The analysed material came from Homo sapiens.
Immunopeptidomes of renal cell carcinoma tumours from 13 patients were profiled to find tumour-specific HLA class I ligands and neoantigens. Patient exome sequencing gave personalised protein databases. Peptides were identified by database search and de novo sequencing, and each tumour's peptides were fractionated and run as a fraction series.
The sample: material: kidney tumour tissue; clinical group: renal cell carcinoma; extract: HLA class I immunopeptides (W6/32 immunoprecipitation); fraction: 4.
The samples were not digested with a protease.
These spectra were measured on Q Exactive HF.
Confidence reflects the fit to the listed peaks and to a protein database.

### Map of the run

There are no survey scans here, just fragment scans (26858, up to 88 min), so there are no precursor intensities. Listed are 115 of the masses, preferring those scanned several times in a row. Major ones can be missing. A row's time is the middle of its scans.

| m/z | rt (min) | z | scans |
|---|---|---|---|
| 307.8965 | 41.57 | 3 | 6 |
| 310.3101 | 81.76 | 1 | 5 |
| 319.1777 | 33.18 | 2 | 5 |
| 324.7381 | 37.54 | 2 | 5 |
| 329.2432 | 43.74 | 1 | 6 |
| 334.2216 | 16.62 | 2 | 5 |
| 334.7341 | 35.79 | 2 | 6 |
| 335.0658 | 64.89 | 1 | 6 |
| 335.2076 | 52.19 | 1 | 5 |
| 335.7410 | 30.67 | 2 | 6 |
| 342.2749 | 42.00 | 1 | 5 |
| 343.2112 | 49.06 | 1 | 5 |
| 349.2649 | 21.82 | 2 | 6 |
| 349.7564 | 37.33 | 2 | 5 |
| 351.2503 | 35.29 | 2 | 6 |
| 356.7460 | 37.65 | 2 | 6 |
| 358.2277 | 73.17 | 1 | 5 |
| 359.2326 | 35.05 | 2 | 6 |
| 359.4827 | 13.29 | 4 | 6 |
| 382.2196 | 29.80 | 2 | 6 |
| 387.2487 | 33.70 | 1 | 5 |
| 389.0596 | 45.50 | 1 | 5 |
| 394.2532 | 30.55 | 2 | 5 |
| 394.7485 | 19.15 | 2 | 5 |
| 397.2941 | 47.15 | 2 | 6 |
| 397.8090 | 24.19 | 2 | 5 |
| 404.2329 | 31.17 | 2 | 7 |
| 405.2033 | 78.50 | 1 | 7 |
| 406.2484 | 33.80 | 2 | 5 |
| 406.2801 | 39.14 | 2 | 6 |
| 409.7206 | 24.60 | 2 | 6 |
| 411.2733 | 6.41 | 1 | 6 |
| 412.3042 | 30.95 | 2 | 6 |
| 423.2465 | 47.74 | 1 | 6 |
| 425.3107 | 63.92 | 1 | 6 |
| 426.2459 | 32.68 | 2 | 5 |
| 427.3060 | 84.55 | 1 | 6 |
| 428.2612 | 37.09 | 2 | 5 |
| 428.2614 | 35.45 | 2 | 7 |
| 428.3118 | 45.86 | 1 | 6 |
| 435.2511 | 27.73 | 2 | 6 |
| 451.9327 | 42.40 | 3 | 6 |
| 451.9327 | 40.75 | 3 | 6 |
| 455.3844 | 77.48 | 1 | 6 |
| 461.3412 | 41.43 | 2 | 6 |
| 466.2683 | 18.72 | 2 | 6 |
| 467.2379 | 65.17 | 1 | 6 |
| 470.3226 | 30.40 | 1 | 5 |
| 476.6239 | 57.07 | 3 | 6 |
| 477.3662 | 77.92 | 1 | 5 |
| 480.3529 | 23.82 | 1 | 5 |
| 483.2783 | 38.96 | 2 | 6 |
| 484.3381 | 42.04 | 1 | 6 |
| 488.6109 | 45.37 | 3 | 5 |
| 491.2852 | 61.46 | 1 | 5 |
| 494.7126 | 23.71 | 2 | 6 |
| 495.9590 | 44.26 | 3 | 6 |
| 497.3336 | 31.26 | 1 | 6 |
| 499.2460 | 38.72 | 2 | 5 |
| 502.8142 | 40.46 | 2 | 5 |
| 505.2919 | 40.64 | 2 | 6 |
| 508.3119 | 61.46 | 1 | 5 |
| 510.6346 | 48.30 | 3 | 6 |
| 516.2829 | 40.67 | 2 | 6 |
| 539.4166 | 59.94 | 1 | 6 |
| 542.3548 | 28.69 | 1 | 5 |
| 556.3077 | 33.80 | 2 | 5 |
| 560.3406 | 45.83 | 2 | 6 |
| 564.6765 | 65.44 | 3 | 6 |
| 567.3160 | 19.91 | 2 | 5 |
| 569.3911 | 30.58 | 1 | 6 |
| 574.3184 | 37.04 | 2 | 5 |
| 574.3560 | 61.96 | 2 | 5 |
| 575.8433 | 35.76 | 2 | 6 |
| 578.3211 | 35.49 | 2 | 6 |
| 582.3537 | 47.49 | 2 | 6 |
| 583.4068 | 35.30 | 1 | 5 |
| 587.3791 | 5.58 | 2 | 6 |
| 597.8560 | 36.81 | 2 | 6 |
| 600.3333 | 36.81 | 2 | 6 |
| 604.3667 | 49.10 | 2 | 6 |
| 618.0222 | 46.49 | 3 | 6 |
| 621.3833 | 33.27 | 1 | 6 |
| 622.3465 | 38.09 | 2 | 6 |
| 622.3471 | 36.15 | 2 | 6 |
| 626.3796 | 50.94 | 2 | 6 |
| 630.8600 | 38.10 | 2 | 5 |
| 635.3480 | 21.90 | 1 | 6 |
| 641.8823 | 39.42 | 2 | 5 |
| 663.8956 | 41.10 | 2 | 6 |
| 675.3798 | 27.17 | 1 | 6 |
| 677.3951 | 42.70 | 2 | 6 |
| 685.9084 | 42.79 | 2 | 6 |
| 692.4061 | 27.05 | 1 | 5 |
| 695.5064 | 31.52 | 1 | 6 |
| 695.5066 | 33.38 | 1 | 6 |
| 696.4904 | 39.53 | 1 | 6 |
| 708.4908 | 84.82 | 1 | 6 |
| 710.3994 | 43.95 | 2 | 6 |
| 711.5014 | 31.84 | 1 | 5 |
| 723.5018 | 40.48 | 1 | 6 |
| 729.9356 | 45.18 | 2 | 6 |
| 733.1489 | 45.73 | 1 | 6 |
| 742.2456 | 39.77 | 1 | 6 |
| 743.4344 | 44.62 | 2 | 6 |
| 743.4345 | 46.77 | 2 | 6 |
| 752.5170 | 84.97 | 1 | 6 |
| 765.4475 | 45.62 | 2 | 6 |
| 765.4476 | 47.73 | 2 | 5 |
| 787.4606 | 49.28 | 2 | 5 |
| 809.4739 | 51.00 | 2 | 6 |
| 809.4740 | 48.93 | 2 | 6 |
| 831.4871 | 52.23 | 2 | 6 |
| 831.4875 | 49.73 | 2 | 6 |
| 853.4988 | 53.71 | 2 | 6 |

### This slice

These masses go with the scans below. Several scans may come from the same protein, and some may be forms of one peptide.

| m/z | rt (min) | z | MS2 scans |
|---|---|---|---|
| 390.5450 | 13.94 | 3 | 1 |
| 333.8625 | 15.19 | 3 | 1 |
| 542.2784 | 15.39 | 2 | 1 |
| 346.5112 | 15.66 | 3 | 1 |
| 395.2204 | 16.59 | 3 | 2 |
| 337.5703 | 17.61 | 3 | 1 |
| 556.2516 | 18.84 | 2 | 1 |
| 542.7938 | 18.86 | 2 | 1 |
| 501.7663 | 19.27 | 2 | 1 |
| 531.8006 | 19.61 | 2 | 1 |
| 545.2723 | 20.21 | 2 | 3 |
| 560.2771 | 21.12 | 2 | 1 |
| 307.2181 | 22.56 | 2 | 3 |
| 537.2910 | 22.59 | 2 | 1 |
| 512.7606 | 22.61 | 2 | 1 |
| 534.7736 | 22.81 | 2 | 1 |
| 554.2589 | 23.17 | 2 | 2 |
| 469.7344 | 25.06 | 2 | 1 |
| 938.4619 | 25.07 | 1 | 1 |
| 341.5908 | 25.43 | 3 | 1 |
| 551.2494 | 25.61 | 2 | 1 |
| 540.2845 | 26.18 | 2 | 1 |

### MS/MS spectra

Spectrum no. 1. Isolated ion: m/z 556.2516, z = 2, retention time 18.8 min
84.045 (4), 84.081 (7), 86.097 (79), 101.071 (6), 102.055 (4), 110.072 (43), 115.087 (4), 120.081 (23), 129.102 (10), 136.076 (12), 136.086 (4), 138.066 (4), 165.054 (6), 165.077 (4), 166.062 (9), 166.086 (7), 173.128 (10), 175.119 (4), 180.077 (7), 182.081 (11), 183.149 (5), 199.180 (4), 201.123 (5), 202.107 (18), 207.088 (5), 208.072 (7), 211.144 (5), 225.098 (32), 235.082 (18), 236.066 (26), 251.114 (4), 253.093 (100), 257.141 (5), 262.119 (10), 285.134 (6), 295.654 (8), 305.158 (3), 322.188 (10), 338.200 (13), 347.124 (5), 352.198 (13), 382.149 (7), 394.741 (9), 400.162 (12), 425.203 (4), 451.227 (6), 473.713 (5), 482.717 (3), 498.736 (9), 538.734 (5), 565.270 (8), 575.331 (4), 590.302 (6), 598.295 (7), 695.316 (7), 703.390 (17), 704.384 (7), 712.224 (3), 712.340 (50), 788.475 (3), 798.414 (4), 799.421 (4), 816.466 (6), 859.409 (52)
Peak annotations: 84.045 immonium E-H2O, 102.055 immonium E, 110.072 immonium H, 120.081 immonium F, 166.086 y1, 225.098 a2, 235.082 b2-H2O, 253.093 b2, 257.141 internal HF-CO, 262.119 internal FN, 285.134 internal HF, 305.158 y2-NH3, 322.188 y2, 382.149 b3-H2O, 400.162 b3, 451.227 y3, 473.713 b7²⁺, 498.736 y7²⁺, 598.295 y4, 695.316 y5-NH3, 712.340 y5, 859.409 y6
Best match: DHFNFERF - very strong
Protein: Dipeptidyl peptidase 2 (DPP7, Q9UHL4)

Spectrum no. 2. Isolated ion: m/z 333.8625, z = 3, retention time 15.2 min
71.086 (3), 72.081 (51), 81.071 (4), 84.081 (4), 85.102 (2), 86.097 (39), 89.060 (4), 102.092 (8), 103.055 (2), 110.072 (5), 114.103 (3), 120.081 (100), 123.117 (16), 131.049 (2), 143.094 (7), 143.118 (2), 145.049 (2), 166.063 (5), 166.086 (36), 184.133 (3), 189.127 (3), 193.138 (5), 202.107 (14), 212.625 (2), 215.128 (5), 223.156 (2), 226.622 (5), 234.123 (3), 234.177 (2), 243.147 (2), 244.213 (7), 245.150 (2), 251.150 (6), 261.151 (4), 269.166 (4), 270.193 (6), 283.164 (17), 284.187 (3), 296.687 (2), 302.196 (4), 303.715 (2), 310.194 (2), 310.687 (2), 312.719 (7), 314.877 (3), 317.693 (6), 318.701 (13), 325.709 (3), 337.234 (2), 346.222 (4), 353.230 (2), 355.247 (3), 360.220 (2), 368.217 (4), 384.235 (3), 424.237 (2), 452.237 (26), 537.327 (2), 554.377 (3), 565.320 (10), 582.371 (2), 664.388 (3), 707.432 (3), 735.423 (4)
Peak annotations: 72.081 immonium V, 86.097 immonium L/I, 110.072 immonium H, 120.081 immonium F, 166.086 y1, 223.156 internal HL-CO, 226.622 b4²⁺, 251.150 internal HL, 283.164 b5²⁺, 368.217 b7²⁺, 452.237 b4, 537.327 a5, 565.320 b5, 664.388 b6, 707.432 a7, 735.423 b7
Best match: SRAHLVAVF - strong
Protein: Annexin A11 (ANXA11, P50995)

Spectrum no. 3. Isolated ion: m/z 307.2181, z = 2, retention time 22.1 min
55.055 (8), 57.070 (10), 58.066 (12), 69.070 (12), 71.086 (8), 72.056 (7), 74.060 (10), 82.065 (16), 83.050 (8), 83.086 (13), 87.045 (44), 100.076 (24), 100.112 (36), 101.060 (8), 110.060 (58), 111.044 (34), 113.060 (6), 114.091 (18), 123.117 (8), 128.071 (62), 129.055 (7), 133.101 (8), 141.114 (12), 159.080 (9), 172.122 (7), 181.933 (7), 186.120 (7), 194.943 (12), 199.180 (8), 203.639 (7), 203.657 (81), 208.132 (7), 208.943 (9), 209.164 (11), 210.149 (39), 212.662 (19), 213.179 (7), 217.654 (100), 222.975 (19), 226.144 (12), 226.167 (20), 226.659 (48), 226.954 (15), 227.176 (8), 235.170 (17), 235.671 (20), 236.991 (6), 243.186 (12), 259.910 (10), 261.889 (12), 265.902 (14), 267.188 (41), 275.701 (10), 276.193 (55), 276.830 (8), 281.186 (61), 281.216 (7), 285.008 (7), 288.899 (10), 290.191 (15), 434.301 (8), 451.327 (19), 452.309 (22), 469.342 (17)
Peak annotations: none
Best match: no peptide assigned

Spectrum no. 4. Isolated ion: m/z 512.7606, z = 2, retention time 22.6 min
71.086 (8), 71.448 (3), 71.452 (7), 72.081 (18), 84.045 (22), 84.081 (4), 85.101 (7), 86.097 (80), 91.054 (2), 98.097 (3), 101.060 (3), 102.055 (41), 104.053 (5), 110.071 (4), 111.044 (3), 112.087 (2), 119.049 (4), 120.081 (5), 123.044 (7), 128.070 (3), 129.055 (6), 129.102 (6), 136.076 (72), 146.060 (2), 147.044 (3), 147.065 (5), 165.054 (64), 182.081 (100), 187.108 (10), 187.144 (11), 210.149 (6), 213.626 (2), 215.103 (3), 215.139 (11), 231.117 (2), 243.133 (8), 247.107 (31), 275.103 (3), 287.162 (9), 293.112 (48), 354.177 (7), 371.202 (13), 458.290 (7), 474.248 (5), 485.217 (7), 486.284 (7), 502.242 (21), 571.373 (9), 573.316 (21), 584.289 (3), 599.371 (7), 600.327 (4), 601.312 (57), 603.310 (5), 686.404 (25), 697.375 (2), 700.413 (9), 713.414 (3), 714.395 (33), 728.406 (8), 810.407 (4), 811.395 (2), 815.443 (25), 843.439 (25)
Peak annotations: 72.081 immonium V, 84.045 immonium E-H2O, 86.097 immonium L/I, 102.055 immonium E, 104.053 immonium M, 112.087 immonium R-NH3, 136.076 immonium Y, 182.081 y1, 187.108 a2, 215.103 b2, 215.139 internal IE-CO, 231.117 internal MV, 243.133 internal IE, 293.112 y2-H2O, 354.177 b3-NH3, 371.202 b3, 474.248 a4, 485.217 b4-NH3, 486.284 internal VRMV, 502.242 b4, 573.316 a5, 584.289 b5-NH3, 601.312 b5, 686.404 a6, 697.375 b6-NH3, 714.395 b6, 810.407 y6, 815.443 a7, 843.439 b7
Best match: DVRMVIEY - very strong
Protein: Beta-hexosaminidase subunit beta (HEXB, P07686)

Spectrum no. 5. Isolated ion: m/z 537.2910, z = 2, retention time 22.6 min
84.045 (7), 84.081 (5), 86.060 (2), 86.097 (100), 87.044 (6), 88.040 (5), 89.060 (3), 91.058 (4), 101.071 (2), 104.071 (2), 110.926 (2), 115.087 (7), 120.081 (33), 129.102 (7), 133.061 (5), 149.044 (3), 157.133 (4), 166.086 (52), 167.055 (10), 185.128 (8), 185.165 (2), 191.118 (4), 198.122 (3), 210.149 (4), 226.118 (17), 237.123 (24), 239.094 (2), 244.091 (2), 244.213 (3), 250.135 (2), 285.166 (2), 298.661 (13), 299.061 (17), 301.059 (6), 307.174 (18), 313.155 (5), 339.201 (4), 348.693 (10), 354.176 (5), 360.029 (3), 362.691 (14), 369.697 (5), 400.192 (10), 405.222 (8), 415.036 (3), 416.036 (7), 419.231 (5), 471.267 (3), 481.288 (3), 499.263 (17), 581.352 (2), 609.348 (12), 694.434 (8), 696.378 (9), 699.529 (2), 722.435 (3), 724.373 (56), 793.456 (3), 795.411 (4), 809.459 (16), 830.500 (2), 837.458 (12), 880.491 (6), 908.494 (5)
Peak annotations: 84.045 immonium Q-NH3, 86.097 immonium L/I, 88.040 a1, 101.071 immonium Q, 120.081 immonium F, 157.133 internal IA-CO, 166.086 y1, 185.128 internal IA, 198.122 internal PQ-CO, 226.118 internal PQ, 237.123 y2, 244.091 b2, 250.135 b4²⁺, 285.166 internal QR, 298.661 b5²⁺, 339.201 internal PQI, 354.176 b6-NH3²⁺, 362.691 b6²⁺, 400.192 b3, 419.231 b7²⁺, 471.267 y8-NH3²⁺, 481.288 internal QRVP, 499.263 b4, 696.378 a6, 724.373 b6, 809.459 a7, 837.458 b7, 908.494 b8
Best match: DQRVPQIAF - very strong
Protein: Collagen alpha-3(VI) chain (COL6A3, P12111)

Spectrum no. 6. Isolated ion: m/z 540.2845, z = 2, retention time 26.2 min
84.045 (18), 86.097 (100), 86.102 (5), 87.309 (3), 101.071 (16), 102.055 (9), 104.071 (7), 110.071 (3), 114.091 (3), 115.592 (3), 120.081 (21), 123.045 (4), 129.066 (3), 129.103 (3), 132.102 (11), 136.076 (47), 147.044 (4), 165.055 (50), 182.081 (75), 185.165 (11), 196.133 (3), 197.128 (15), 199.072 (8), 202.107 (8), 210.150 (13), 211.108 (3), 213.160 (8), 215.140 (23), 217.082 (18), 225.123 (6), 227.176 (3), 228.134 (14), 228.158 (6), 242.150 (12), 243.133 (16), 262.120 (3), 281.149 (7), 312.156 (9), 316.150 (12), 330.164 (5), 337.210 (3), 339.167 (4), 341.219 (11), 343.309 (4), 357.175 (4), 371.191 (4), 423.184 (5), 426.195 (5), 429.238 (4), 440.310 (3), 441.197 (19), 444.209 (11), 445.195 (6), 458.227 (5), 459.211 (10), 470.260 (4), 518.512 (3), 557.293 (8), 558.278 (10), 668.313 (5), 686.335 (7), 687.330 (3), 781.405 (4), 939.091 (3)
Peak annotations: 84.045 immonium E-H2O, 86.097 immonium L/I, 101.071 immonium Q, 102.055 a1, 136.076 immonium Y, 182.081 y1, 185.165 internal LV-CO, 199.072 internal SE-H2O, 213.160 internal LV, 215.140 a2, 217.082 internal SE, 225.123 b2-H2O, 228.134 internal VQ, 242.150 internal QL, 243.133 b2, 281.149 y2, 312.156 b3-H2O, 316.150 internal SEV, 330.164 b3, 339.167 internal EVQ-H2O, 341.219 internal VQL, 357.175 internal EVQ, 429.238 internal ISEV, 441.197 b4-H2O, 444.209 internal SEVQ, 459.211 b4, 470.260 internal EVQL, 558.278 b5, 686.335 b6, 781.405 b7-H2O
Best match: EISEVQLVY - very strong
Protein: Vacuolar protein sorting-associated protein 8 homolog (VPS8, Q8N3P4)

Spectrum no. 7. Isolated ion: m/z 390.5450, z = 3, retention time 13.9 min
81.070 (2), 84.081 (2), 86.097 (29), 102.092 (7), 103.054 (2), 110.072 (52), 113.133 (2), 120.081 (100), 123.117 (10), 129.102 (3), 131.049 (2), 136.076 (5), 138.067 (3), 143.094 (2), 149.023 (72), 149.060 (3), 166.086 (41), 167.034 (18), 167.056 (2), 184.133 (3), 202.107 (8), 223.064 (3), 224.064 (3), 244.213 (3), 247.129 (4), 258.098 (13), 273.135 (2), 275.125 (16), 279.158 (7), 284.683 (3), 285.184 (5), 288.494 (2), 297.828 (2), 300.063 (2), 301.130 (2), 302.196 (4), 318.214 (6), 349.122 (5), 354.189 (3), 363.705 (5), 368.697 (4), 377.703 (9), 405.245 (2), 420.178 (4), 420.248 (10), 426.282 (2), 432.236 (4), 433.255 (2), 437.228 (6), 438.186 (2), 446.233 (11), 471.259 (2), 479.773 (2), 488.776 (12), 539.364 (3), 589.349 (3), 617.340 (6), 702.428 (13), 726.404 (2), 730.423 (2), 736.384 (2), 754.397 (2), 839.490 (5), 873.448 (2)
Peak annotations: 86.097 immonium L/I, 110.072 immonium H, 120.081 immonium F, 136.076 immonium Y, 138.067 b2²⁺, 166.086 y1, 247.129 a2, 273.135 internal HY-CO, 275.125 b2, 301.130 internal HY, 354.189 b5²⁺, 420.178 b3-H2O, 433.255 internal YLR, 437.228 b7-H2O²⁺, 438.186 b3, 446.233 b7²⁺, 873.448 b7-H2O
Best match: HHYLRPSLF - very strong
Protein: X-ray repair cross-complementing protein 6 (XRCC6, P12956)

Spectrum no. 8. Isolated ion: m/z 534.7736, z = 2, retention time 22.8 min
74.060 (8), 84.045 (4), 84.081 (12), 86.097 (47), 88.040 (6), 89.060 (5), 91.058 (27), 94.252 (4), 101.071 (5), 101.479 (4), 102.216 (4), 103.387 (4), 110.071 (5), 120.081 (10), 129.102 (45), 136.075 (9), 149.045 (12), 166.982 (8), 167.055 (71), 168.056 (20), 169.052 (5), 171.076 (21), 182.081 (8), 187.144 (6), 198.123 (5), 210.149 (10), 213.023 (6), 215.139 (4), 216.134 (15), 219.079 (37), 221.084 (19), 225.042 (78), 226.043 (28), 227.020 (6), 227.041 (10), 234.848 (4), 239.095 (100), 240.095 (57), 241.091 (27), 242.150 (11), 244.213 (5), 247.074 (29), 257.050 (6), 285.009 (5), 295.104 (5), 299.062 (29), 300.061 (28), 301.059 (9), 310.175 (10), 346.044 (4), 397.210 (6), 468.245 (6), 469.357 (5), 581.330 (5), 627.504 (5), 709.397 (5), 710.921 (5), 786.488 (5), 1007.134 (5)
Peak annotations: 84.045 immonium Q-NH3, 84.081 immonium K-NH3, 86.097 immonium L/I, 88.040 a1, 101.071 immonium Q, 136.075 immonium Y, 182.081 y1, 219.079 a2, 247.074 b2, 310.175 y2, 397.210 y3, 468.245 y4, 581.330 y5
Best match: DMLQLASKY - very strong
Protein: Angiopoietin-related protein 2 (ANGPTL2, Q9UKU9)

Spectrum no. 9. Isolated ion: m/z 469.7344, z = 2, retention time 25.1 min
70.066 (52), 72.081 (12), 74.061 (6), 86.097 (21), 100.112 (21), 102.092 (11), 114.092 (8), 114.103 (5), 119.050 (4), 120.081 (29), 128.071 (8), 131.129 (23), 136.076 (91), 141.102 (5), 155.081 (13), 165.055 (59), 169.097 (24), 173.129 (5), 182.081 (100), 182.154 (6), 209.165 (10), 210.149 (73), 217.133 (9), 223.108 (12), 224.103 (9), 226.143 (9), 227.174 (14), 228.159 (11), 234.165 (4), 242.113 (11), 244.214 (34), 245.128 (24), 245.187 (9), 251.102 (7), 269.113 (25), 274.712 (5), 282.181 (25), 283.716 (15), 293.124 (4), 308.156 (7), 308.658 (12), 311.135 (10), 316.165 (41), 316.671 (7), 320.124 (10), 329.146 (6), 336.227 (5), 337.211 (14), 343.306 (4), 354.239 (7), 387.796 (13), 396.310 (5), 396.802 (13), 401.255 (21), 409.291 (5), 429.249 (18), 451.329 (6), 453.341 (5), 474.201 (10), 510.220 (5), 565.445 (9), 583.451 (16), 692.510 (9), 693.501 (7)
Peak annotations: 70.066 immonium P, 86.097 immonium L/I, 120.081 immonium F, 136.076 immonium Y, 182.081 y1, 217.133 a2, 224.103 internal PGS-H2O, 242.113 internal PGS, 245.128 b2, 251.102 y2-H2O, 269.113 y2, 282.181 internal PAL, 316.165 b3, 329.146 internal PGSS, 401.255 a4, 429.249 b4, 510.220 y5
Best match: FPALPGSSY - very strong
Protein: CCR4-NOT transcription complex subunit 2 (CNOT2, Q9NZN8)

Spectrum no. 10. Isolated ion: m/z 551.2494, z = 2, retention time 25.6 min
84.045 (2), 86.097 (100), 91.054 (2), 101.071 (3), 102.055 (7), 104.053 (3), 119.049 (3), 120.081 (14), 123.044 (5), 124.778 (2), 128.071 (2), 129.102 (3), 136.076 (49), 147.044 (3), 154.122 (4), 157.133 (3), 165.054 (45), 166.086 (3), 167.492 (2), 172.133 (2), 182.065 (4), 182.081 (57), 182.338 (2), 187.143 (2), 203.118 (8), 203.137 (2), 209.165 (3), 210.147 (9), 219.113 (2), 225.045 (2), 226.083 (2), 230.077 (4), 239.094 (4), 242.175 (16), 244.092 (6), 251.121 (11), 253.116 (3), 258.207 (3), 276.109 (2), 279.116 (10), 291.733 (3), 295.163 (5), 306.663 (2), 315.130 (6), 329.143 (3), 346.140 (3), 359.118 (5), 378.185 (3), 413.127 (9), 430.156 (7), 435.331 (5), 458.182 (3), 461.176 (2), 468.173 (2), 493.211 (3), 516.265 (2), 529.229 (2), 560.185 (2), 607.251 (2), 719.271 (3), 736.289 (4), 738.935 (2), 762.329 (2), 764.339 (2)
Peak annotations: 84.045 immonium E-H2O, 86.097 immonium L/I, 102.055 immonium E, 104.053 immonium M, 120.081 immonium F, 136.076 immonium Y, 182.081 y1, 226.083 internal NE-H2O, 230.077 internal DN, 244.092 internal NE, 251.121 a2, 279.116 b2, 295.163 y2, 315.130 internal NEA, 329.143 internal VDN, 346.140 internal MVD, 359.118 internal DNE, 378.185 b3, 430.156 internal DNEA, 493.211 b4, 607.251 b5, 719.271 b6-NH3, 736.289 b6
Best match: FMVDNEAIY - very strong
Protein: Tubulin alpha-1A chain (TUBA1A, Q71U36) (or a close relative)

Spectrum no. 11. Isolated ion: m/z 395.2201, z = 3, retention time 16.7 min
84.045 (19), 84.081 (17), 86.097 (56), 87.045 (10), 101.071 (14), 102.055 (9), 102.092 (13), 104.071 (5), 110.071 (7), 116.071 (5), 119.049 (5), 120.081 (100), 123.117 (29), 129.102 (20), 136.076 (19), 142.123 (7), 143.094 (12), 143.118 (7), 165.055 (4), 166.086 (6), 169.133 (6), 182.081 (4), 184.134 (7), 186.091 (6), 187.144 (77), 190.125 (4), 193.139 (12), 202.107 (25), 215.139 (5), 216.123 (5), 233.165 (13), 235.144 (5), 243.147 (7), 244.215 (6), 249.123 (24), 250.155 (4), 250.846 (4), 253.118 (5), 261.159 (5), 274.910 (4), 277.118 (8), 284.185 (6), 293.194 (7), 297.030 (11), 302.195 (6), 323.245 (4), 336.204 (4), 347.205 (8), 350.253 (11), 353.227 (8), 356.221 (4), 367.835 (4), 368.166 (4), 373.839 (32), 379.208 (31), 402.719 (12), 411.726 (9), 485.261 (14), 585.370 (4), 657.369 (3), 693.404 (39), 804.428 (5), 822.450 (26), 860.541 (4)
Peak annotations: 84.045 immonium E-H2O, 84.081 immonium K-NH3, 86.097 immonium L/I, 102.055 immonium E, 120.081 immonium F, 166.086 y1, 187.144 a2, 215.139 b2, 233.165 internal LF-CO, 249.123 internal FE-CO, 253.118 y2, 261.159 internal LF, 277.118 internal FE, 347.205 y6²⁺, 402.719 y7-H2O²⁺, 411.726 y7²⁺, 485.261 y8²⁺, 693.404 y6, 822.450 y7
Best match: TLFEGKRVSF - very strong
Protein: Queuosine 5'-phosphate N-glycosylase/hydrolase (QNG1, Q5T6V5)

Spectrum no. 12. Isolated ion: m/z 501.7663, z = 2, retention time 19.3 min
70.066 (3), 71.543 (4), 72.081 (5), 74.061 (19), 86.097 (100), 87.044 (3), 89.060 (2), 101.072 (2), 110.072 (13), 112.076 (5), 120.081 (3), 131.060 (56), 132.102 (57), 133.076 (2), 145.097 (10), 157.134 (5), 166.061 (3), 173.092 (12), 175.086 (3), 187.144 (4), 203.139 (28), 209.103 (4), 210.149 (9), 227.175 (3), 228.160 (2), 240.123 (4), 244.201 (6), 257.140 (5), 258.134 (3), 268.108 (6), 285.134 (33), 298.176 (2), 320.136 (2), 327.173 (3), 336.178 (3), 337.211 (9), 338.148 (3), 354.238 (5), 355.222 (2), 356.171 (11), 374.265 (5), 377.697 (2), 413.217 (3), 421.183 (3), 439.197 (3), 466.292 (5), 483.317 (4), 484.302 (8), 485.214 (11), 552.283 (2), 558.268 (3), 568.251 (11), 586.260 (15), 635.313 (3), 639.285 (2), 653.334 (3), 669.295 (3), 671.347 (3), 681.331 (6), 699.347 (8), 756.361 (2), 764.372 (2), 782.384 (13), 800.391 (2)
Peak annotations: 74.061 immonium T, 86.097 immonium L/I, 110.072 immonium H, 120.081 immonium F, 132.102 y1, 145.097 internal TA-CO, 173.092 internal TA, 203.139 y2, 209.103 internal HA, 257.140 a2, 285.134 b2, 320.136 internal HAE-H2O, 338.148 internal HAE, 356.171 b3, 485.214 b4, 558.268 a5, 568.251 b5-H2O, 586.260 b5, 671.347 a6, 681.331 b6-H2O, 699.347 b6, 782.384 b7-H2O, 800.391 b7
Best match: FHAETLTAL - very strong
Protein: Solute carrier family 26 member 9 (SLC26A9, Q7LBE3)

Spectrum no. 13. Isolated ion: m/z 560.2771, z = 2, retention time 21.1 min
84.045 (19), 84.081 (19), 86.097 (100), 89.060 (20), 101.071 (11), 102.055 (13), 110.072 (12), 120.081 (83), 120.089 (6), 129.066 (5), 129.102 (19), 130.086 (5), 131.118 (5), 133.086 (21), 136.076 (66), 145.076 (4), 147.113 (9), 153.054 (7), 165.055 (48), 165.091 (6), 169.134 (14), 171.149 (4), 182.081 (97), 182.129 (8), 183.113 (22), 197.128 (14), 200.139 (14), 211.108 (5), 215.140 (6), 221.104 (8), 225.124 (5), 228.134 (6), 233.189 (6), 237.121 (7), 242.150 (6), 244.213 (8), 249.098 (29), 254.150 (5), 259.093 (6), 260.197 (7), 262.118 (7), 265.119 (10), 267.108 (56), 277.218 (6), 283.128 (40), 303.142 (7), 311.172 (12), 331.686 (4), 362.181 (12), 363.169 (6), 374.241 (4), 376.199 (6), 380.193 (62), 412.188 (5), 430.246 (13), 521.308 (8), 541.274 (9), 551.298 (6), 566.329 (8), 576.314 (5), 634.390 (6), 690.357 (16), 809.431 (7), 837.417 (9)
Peak annotations: 84.045 immonium E-H2O, 86.097 immonium L/I, 102.055 a1, 110.072 immonium H, 120.081 immonium F, 136.076 immonium Y, 169.134 internal PV-CO, 182.081 y1, 197.128 internal PV, 249.098 b2-H2O, 254.150 internal PVG, 262.118 internal GGF, 265.119 y2-H2O, 267.108 b2, 283.128 y2, 311.172 internal PVGG, 362.181 b3-H2O, 363.169 internal GGFT, 380.193 b3, 412.188 y3-H2O, 576.314 b5, 690.357 b7, 809.431 a8, 837.417 b8
Best match: EHLPVGGFTY - strong
Protein: E3 ubiquitin-protein ligase RNF38 (RNF38, Q9H0F5)

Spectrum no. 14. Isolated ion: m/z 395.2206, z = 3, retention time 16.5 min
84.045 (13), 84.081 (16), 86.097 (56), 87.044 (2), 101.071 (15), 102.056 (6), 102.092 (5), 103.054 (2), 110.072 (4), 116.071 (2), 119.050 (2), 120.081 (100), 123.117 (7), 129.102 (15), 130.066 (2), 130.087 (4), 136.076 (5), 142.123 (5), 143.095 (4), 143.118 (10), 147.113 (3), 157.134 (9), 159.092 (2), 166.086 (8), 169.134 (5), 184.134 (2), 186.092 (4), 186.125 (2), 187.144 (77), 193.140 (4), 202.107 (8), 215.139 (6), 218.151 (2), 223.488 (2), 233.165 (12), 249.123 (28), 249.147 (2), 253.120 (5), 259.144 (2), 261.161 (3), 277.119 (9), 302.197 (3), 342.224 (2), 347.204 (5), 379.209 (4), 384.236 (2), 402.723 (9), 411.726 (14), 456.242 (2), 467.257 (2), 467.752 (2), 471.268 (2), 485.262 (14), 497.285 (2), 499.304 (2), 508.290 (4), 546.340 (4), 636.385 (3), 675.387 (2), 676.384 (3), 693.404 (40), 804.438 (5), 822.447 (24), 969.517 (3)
The same precursor as scan 11 and at about the same time. The peaks in common include scan 11's b2, y1, y2, y6, y6²⁺, y7, y7²⁺ and y8²⁺.
Peak annotations: 84.045 immonium E-H2O, 84.081 immonium K-NH3, 86.097 immonium L/I, 102.056 immonium E, 120.081 immonium F, 166.086 y1, 186.125 internal GK, 187.144 a2, 215.139 b2, 233.165 internal LF-CO, 249.123 internal FE-CO, 253.120 y2, 261.161 internal LF, 277.119 internal FE, 342.224 internal GKR, 347.204 y6²⁺, 402.723 y7-H2O²⁺, 411.726 y7²⁺, 471.268 internal EGKR, 485.262 y8²⁺, 508.290 y4, 636.385 y5, 675.387 y6-H2O, 676.384 y6-NH3, 693.404 y6, 804.438 y7-H2O, 822.447 y7, 969.517 y8
Best match: TLFEGKRVSF - very strong
Protein: Queuosine 5'-phosphate N-glycosylase/hydrolase (QNG1, Q5T6V5)

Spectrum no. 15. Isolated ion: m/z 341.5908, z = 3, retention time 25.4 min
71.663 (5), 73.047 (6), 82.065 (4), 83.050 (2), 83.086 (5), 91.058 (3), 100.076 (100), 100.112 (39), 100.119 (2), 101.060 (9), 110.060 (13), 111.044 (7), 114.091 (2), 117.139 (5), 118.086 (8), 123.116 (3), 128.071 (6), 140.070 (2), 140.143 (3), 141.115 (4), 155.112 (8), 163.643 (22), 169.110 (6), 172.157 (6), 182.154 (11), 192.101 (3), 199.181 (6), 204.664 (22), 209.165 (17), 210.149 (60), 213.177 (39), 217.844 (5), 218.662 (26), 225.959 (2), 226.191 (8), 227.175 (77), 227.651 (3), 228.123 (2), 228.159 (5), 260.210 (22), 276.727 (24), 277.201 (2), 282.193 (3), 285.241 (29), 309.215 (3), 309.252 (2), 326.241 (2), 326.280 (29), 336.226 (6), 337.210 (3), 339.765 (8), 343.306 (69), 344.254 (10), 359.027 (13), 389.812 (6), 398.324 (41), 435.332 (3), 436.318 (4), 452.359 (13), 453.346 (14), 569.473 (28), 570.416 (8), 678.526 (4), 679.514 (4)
Peak annotations: 100.076 y1-H2O, 118.086 y1, 199.181 a2, 209.165 b2-H2O, 227.175 b2, 344.254 y3, 435.332 b4-H2O, 453.346 b4, 570.416 y5, 679.514 b6
Best match: LLLLLLLLV - very weak or LLILILLIV - very weak or IILLILILV - very weak or LLIIILIIV - very weak
Protein: C-X-C motif chemokine 16 (CXCL16, Q9H2A7) (or a close relative), if the peptide is right

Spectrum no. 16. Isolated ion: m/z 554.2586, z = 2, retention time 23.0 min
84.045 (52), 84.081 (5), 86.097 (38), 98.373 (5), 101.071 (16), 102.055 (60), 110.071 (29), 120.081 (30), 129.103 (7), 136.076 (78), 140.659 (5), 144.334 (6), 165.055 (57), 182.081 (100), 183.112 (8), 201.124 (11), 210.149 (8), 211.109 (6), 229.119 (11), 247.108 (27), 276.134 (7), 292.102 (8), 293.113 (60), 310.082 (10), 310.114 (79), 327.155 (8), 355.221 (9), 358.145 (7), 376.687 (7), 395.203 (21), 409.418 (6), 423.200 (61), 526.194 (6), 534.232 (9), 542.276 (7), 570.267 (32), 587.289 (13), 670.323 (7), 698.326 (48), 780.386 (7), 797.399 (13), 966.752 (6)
Peak annotations: 84.045 immonium E-H2O, 86.097 immonium L/I, 101.071 immonium Q, 102.055 immonium E, 110.071 immonium H, 120.081 immonium F, 136.076 immonium Y, 182.081 y1, 201.124 internal VE-CO, 211.109 internal VE-H2O, 229.119 internal VE, 276.134 internal FQ, 292.102 b3-H2O, 293.113 y2-H2O, 310.114 b3, 395.203 a4, 423.200 b4, 542.276 a5, 570.267 b5, 698.326 b6, 780.386 y6-H2O, 797.399 b7
Best match: DGHLFQVEY - very strong
Protein: Proteasome subunit alpha-type 8 (PSMA8, Q8TAA3) (or a close relative)

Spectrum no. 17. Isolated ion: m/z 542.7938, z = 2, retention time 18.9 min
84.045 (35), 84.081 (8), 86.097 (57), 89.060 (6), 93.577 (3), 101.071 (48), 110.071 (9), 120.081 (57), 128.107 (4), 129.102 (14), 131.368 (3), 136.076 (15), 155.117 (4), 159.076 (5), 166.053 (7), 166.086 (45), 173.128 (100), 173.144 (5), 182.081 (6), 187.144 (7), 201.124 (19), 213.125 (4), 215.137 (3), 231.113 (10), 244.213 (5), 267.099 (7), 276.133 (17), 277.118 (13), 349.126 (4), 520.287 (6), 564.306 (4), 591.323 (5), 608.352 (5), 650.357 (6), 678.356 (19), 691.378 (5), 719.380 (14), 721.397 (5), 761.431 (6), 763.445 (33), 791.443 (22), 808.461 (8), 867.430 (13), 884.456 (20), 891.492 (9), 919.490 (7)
Peak annotations: 84.045 immonium Q-NH3, 86.097 immonium L/I, 101.071 immonium Q, 120.081 immonium F, 136.076 immonium Y, 159.076 internal AS, 166.086 y1, 173.128 a2, 201.124 b2, 276.133 y2-H2O, 277.118 y2-NH3, 520.287 b4, 591.323 b5, 650.357 a6, 678.356 b6, 721.397 y6, 763.445 a7, 791.443 b7, 867.430 y7-NH3, 884.456 y7, 919.490 b8
Best match: TVYRASLQF - very strong
Protein: Complement C1q tumor necrosis factor-related protein 5 (C1QTNF5, Q9BXJ0)

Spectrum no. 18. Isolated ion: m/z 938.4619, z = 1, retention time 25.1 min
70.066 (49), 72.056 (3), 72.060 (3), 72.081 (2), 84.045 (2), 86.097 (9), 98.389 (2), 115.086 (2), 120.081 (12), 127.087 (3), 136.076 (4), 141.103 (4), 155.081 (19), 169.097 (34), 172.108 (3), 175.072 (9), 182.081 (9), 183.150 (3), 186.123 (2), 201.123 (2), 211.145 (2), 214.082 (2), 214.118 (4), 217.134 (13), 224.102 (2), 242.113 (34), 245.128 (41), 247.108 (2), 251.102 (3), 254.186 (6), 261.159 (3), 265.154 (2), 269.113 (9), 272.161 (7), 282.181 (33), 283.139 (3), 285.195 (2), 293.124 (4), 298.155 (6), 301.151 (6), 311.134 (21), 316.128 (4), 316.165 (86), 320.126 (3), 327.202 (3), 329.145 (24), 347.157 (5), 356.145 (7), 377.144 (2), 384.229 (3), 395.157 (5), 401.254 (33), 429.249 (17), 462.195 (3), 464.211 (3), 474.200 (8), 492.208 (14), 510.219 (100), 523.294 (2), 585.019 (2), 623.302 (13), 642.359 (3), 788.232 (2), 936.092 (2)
The same neutral mass as scan 9, in a different charge state and at about the same time. Shared peaks include that scan's b2, b3, b4, y1, y2 and y5.
Peak annotations: 70.066 immonium P, 86.097 immonium L/I, 120.081 immonium F, 127.087 internal PG-CO, 136.076 immonium Y, 141.103 internal PA-CO, 155.081 internal PG, 169.097 internal PA, 175.072 internal SS, 182.081 y1, 183.150 internal LP-CO, 211.145 internal LP, 217.134 a2, 224.102 internal PGS-H2O, 242.113 internal PGS, 245.128 b2, 251.102 y2-H2O, 269.113 y2, 282.181 internal PAL, 316.165 b3, 329.145 internal PGSS, 356.145 y3, 395.157 y4-H2O, 401.254 a4, 429.249 b4, 492.208 y5-H2O, 510.219 y5, 623.302 y6
Best match: FPALPGSSY - very strong
Protein: CCR4-NOT transcription complex subunit 2 (CNOT2, Q9NZN8)

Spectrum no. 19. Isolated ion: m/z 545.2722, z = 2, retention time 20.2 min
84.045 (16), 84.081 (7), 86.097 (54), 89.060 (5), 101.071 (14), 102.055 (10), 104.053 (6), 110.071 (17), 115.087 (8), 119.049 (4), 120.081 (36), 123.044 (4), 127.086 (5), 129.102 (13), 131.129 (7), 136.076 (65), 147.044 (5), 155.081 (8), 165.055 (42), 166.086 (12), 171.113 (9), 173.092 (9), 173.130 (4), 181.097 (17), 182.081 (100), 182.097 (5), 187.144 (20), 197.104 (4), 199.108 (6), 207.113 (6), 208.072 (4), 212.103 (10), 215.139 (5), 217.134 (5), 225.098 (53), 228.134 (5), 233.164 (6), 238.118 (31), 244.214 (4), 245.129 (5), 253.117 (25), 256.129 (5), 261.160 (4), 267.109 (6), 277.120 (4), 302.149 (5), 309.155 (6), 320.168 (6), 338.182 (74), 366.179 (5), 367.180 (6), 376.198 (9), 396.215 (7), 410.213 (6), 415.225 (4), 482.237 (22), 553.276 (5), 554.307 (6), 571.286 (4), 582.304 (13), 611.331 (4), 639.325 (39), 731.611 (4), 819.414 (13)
Peak annotations: 86.097 immonium L/I, 110.071 immonium H, 120.081 immonium F, 127.086 internal GP-CO, 136.076 immonium Y, 155.081 internal GP, 171.113 internal PT-CO, 173.092 internal TA, 181.097 internal PT-H2O, 182.081 y1, 197.104 a2, 199.108 internal PT, 217.134 internal PF-CO, 225.098 b2, 238.118 internal GPT-H2O, 245.129 internal PF, 253.117 y2, 256.129 internal GPT, 302.149 internal PFG, 320.168 b6²⁺, 338.182 b3, 410.213 b8-H2O²⁺, 554.307 a5, 571.286 internal PFGPTA, 582.304 b5, 611.331 a6, 639.325 b6, 819.414 b8-H2O
Best match: SHLPFGPTAY - very strong
Protein: U3 small nucleolar ribonucleoprotein protein IMP4 (IMP4, Q96G21)

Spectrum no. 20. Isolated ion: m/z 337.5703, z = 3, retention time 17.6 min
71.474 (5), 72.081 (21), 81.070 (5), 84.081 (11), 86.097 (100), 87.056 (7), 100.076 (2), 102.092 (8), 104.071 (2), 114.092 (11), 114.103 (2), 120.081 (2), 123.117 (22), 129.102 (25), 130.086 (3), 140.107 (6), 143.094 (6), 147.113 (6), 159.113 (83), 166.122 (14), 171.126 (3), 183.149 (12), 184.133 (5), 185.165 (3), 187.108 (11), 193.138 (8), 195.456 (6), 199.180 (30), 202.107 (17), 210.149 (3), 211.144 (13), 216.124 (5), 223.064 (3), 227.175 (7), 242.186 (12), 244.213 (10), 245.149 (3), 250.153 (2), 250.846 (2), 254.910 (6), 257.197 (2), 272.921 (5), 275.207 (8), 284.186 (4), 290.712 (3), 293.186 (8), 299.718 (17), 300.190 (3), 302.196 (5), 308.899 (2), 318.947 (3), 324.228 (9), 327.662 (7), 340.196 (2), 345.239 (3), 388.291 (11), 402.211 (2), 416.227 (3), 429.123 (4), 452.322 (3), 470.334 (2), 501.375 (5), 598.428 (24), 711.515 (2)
Peak annotations: 72.081 immonium V, 84.081 immonium K-NH3, 86.097 immonium L/I, 129.102 y1-H2O, 130.086 y1-NH3, 147.113 y1, 159.113 a2, 183.149 internal LP-CO, 187.108 b2, 199.180 internal IL-CO, 211.144 internal LP, 227.175 internal IL, 242.186 internal LK, 257.197 y2-H2O, 275.207 y2, 299.718 y5²⁺, 300.190 b3, 324.228 internal ILP, 388.291 y3, 452.322 internal PILK, 501.375 y4, 598.428 y5, 711.515 y6
Best match: SVILPILKK - very strong
Protein: SEC14 domain and spectrin repeat-containing protein 1 (SESTD1, Q86VW0)

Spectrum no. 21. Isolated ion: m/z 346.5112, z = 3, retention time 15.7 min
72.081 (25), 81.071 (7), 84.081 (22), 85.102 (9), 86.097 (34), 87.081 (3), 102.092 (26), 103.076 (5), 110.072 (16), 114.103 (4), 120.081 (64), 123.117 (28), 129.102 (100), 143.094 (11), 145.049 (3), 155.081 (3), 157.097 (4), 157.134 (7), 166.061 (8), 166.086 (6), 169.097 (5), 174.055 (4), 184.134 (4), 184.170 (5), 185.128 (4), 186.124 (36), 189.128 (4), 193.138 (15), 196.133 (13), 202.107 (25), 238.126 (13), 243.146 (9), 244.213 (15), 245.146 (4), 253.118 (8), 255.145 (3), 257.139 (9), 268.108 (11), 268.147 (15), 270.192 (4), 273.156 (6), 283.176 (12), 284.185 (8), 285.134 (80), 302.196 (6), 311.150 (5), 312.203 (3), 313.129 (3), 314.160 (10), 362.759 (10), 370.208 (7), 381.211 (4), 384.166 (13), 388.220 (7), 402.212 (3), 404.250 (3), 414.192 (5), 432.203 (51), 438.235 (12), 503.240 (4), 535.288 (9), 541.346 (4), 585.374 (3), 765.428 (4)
Peak annotations: 84.081 immonium K-NH3, 110.072 immonium H, 120.081 immonium F, 166.086 y1, 253.118 y2, 255.145 internal GKS-H2O, 257.139 a2, 268.147 y5²⁺, 273.156 internal GKS, 283.176 internal PGK, 285.134 b2, 370.208 internal PGKS, 381.211 y3, 414.192 b3-H2O, 432.203 b3, 438.235 y4, 503.240 b4, 535.288 y5
Best match: FHFAPGKSF - very strong
Protein: Endoplasmic reticulum-Golgi intermediate compartment protein 3 (ERGIC3, Q9Y282)

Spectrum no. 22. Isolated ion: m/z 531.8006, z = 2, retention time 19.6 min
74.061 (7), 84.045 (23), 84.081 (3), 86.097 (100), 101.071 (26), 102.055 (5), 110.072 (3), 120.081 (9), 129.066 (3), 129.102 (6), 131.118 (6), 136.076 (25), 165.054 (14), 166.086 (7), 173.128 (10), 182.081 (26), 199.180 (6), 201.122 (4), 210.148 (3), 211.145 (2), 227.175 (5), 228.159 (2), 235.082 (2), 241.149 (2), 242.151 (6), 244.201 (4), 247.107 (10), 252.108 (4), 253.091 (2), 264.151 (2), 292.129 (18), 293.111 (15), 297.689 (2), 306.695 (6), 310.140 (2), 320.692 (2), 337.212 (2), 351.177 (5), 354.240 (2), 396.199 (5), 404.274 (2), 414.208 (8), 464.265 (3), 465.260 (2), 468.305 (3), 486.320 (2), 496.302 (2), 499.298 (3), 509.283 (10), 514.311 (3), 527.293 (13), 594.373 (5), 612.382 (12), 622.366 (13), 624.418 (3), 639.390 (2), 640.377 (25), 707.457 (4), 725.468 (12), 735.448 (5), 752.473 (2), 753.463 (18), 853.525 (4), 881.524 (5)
Peak annotations: 84.045 immonium E-H2O, 86.097 immonium L/I, 101.071 immonium Q, 102.055 a1, 136.076 immonium Y, 182.081 y1, 199.180 internal LI-CO, 227.175 internal LI, 242.151 internal LQ, 264.151 b4²⁺, 292.129 y2-H2O, 293.111 y2-NH3, 310.140 y2, 320.692 b5²⁺, 396.199 b3-H2O, 414.208 b3, 499.298 a4, 509.283 b4-H2O, 527.293 b4, 612.382 a5, 622.366 b5-H2O, 640.377 b5, 725.468 a6, 735.448 b6-H2O, 753.463 b6, 853.525 a7, 881.524 b7
Best match: EQRLILQY - strong
Protein: DDB1- and CUL4-associated factor 1 (DCAF1, Q9Y4B6)

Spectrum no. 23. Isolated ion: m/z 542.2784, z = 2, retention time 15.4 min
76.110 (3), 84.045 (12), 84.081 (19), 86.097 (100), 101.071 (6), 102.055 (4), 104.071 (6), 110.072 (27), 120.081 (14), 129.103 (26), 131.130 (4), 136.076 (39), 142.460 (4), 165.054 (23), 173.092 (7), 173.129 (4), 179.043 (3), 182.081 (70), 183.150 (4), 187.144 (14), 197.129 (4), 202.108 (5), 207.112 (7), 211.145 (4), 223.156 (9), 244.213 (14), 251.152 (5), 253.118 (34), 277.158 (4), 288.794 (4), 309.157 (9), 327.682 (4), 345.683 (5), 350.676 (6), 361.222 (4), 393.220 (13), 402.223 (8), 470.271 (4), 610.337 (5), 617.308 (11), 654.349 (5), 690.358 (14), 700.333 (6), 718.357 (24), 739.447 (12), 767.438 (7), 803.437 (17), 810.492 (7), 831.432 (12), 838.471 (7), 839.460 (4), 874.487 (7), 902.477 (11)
Peak annotations: 84.045 immonium E-H2O, 86.097 immonium L/I, 102.055 immonium E, 136.076 immonium Y, 173.092 a2, 182.081 y1, 253.118 y2, 309.157 b5²⁺, 350.676 b6-H2O²⁺, 470.271 b4, 617.308 b5, 690.358 a6, 718.357 b6, 767.438 b7-CH4SO, 831.432 b7, 902.477 b8
Best match: AERLM[Oxidation]TIAY - very strong
Protein: Voltage-gated potassium channel subunit beta-1 (KCNAB1, Q14722)

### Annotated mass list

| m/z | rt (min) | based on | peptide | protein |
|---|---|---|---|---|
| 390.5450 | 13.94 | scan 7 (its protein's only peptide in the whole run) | HHYLRPSLF | XRCC6 (rests on one peptide) |
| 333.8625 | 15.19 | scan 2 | SRAHLVAVF | ANXA11 |
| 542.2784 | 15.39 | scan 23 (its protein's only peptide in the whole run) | AERLM[Oxidation]TIAY | KCNAB1 (rests on one peptide) |
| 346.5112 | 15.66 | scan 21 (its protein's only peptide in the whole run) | FHFAPGKSF | ERGIC3 (rests on one peptide) |
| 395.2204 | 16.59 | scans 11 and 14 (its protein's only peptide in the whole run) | TLFEGKRVSF | QNG1 (rests on one peptide) |
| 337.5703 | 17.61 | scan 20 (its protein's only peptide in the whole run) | SVILPILKK | SESTD1 (rests on one peptide) |
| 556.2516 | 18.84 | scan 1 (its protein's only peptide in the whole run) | DHFNFERF | DPP7 (rests on one peptide) |
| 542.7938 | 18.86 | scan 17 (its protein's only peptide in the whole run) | TVYRASLQF | C1QTNF5 (rests on one peptide) |
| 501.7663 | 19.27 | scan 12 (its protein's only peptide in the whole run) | FHAETLTAL | SLC26A9 (rests on one peptide) |
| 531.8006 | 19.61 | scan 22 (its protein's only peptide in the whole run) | EQRLILQY | DCAF1 (rests on one peptide) |
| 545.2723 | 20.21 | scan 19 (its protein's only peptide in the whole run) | SHLPFGPTAY | IMP4 (rests on one peptide) |
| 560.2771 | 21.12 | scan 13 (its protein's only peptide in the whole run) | EHLPVGGFTY | RNF38 (rests on one peptide) |
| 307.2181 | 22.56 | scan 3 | unknown | - |
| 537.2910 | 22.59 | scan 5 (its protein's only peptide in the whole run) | DQRVPQIAF | COL6A3 (rests on one peptide) |
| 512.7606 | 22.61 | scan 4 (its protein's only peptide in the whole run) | DVRMVIEY | HEXB (rests on one peptide) |
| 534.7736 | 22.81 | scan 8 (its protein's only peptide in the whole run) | DMLQLASKY | ANGPTL2 (rests on one peptide) |
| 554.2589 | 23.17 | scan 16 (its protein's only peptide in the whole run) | DGHLFQVEY | PSMA8 (or a close relative) (rests on one peptide) |
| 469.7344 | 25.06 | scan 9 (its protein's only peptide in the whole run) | FPALPGSSY | CNOT2 (rests on one peptide) |
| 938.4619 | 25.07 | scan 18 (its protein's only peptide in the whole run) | FPALPGSSY | CNOT2 (rests on one peptide) |
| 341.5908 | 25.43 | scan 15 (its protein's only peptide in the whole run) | LLLLLLLLV (only a guess) | CXCL16 (or a close relative), if the peptide is right (rests on one peptide) |
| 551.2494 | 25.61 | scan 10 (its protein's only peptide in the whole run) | FMVDNEAIY | TUBA1A (or a close relative) (rests on one peptide) |
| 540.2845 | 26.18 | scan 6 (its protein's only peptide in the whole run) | EISEVQLVY | VPS8 (rests on one peptide) |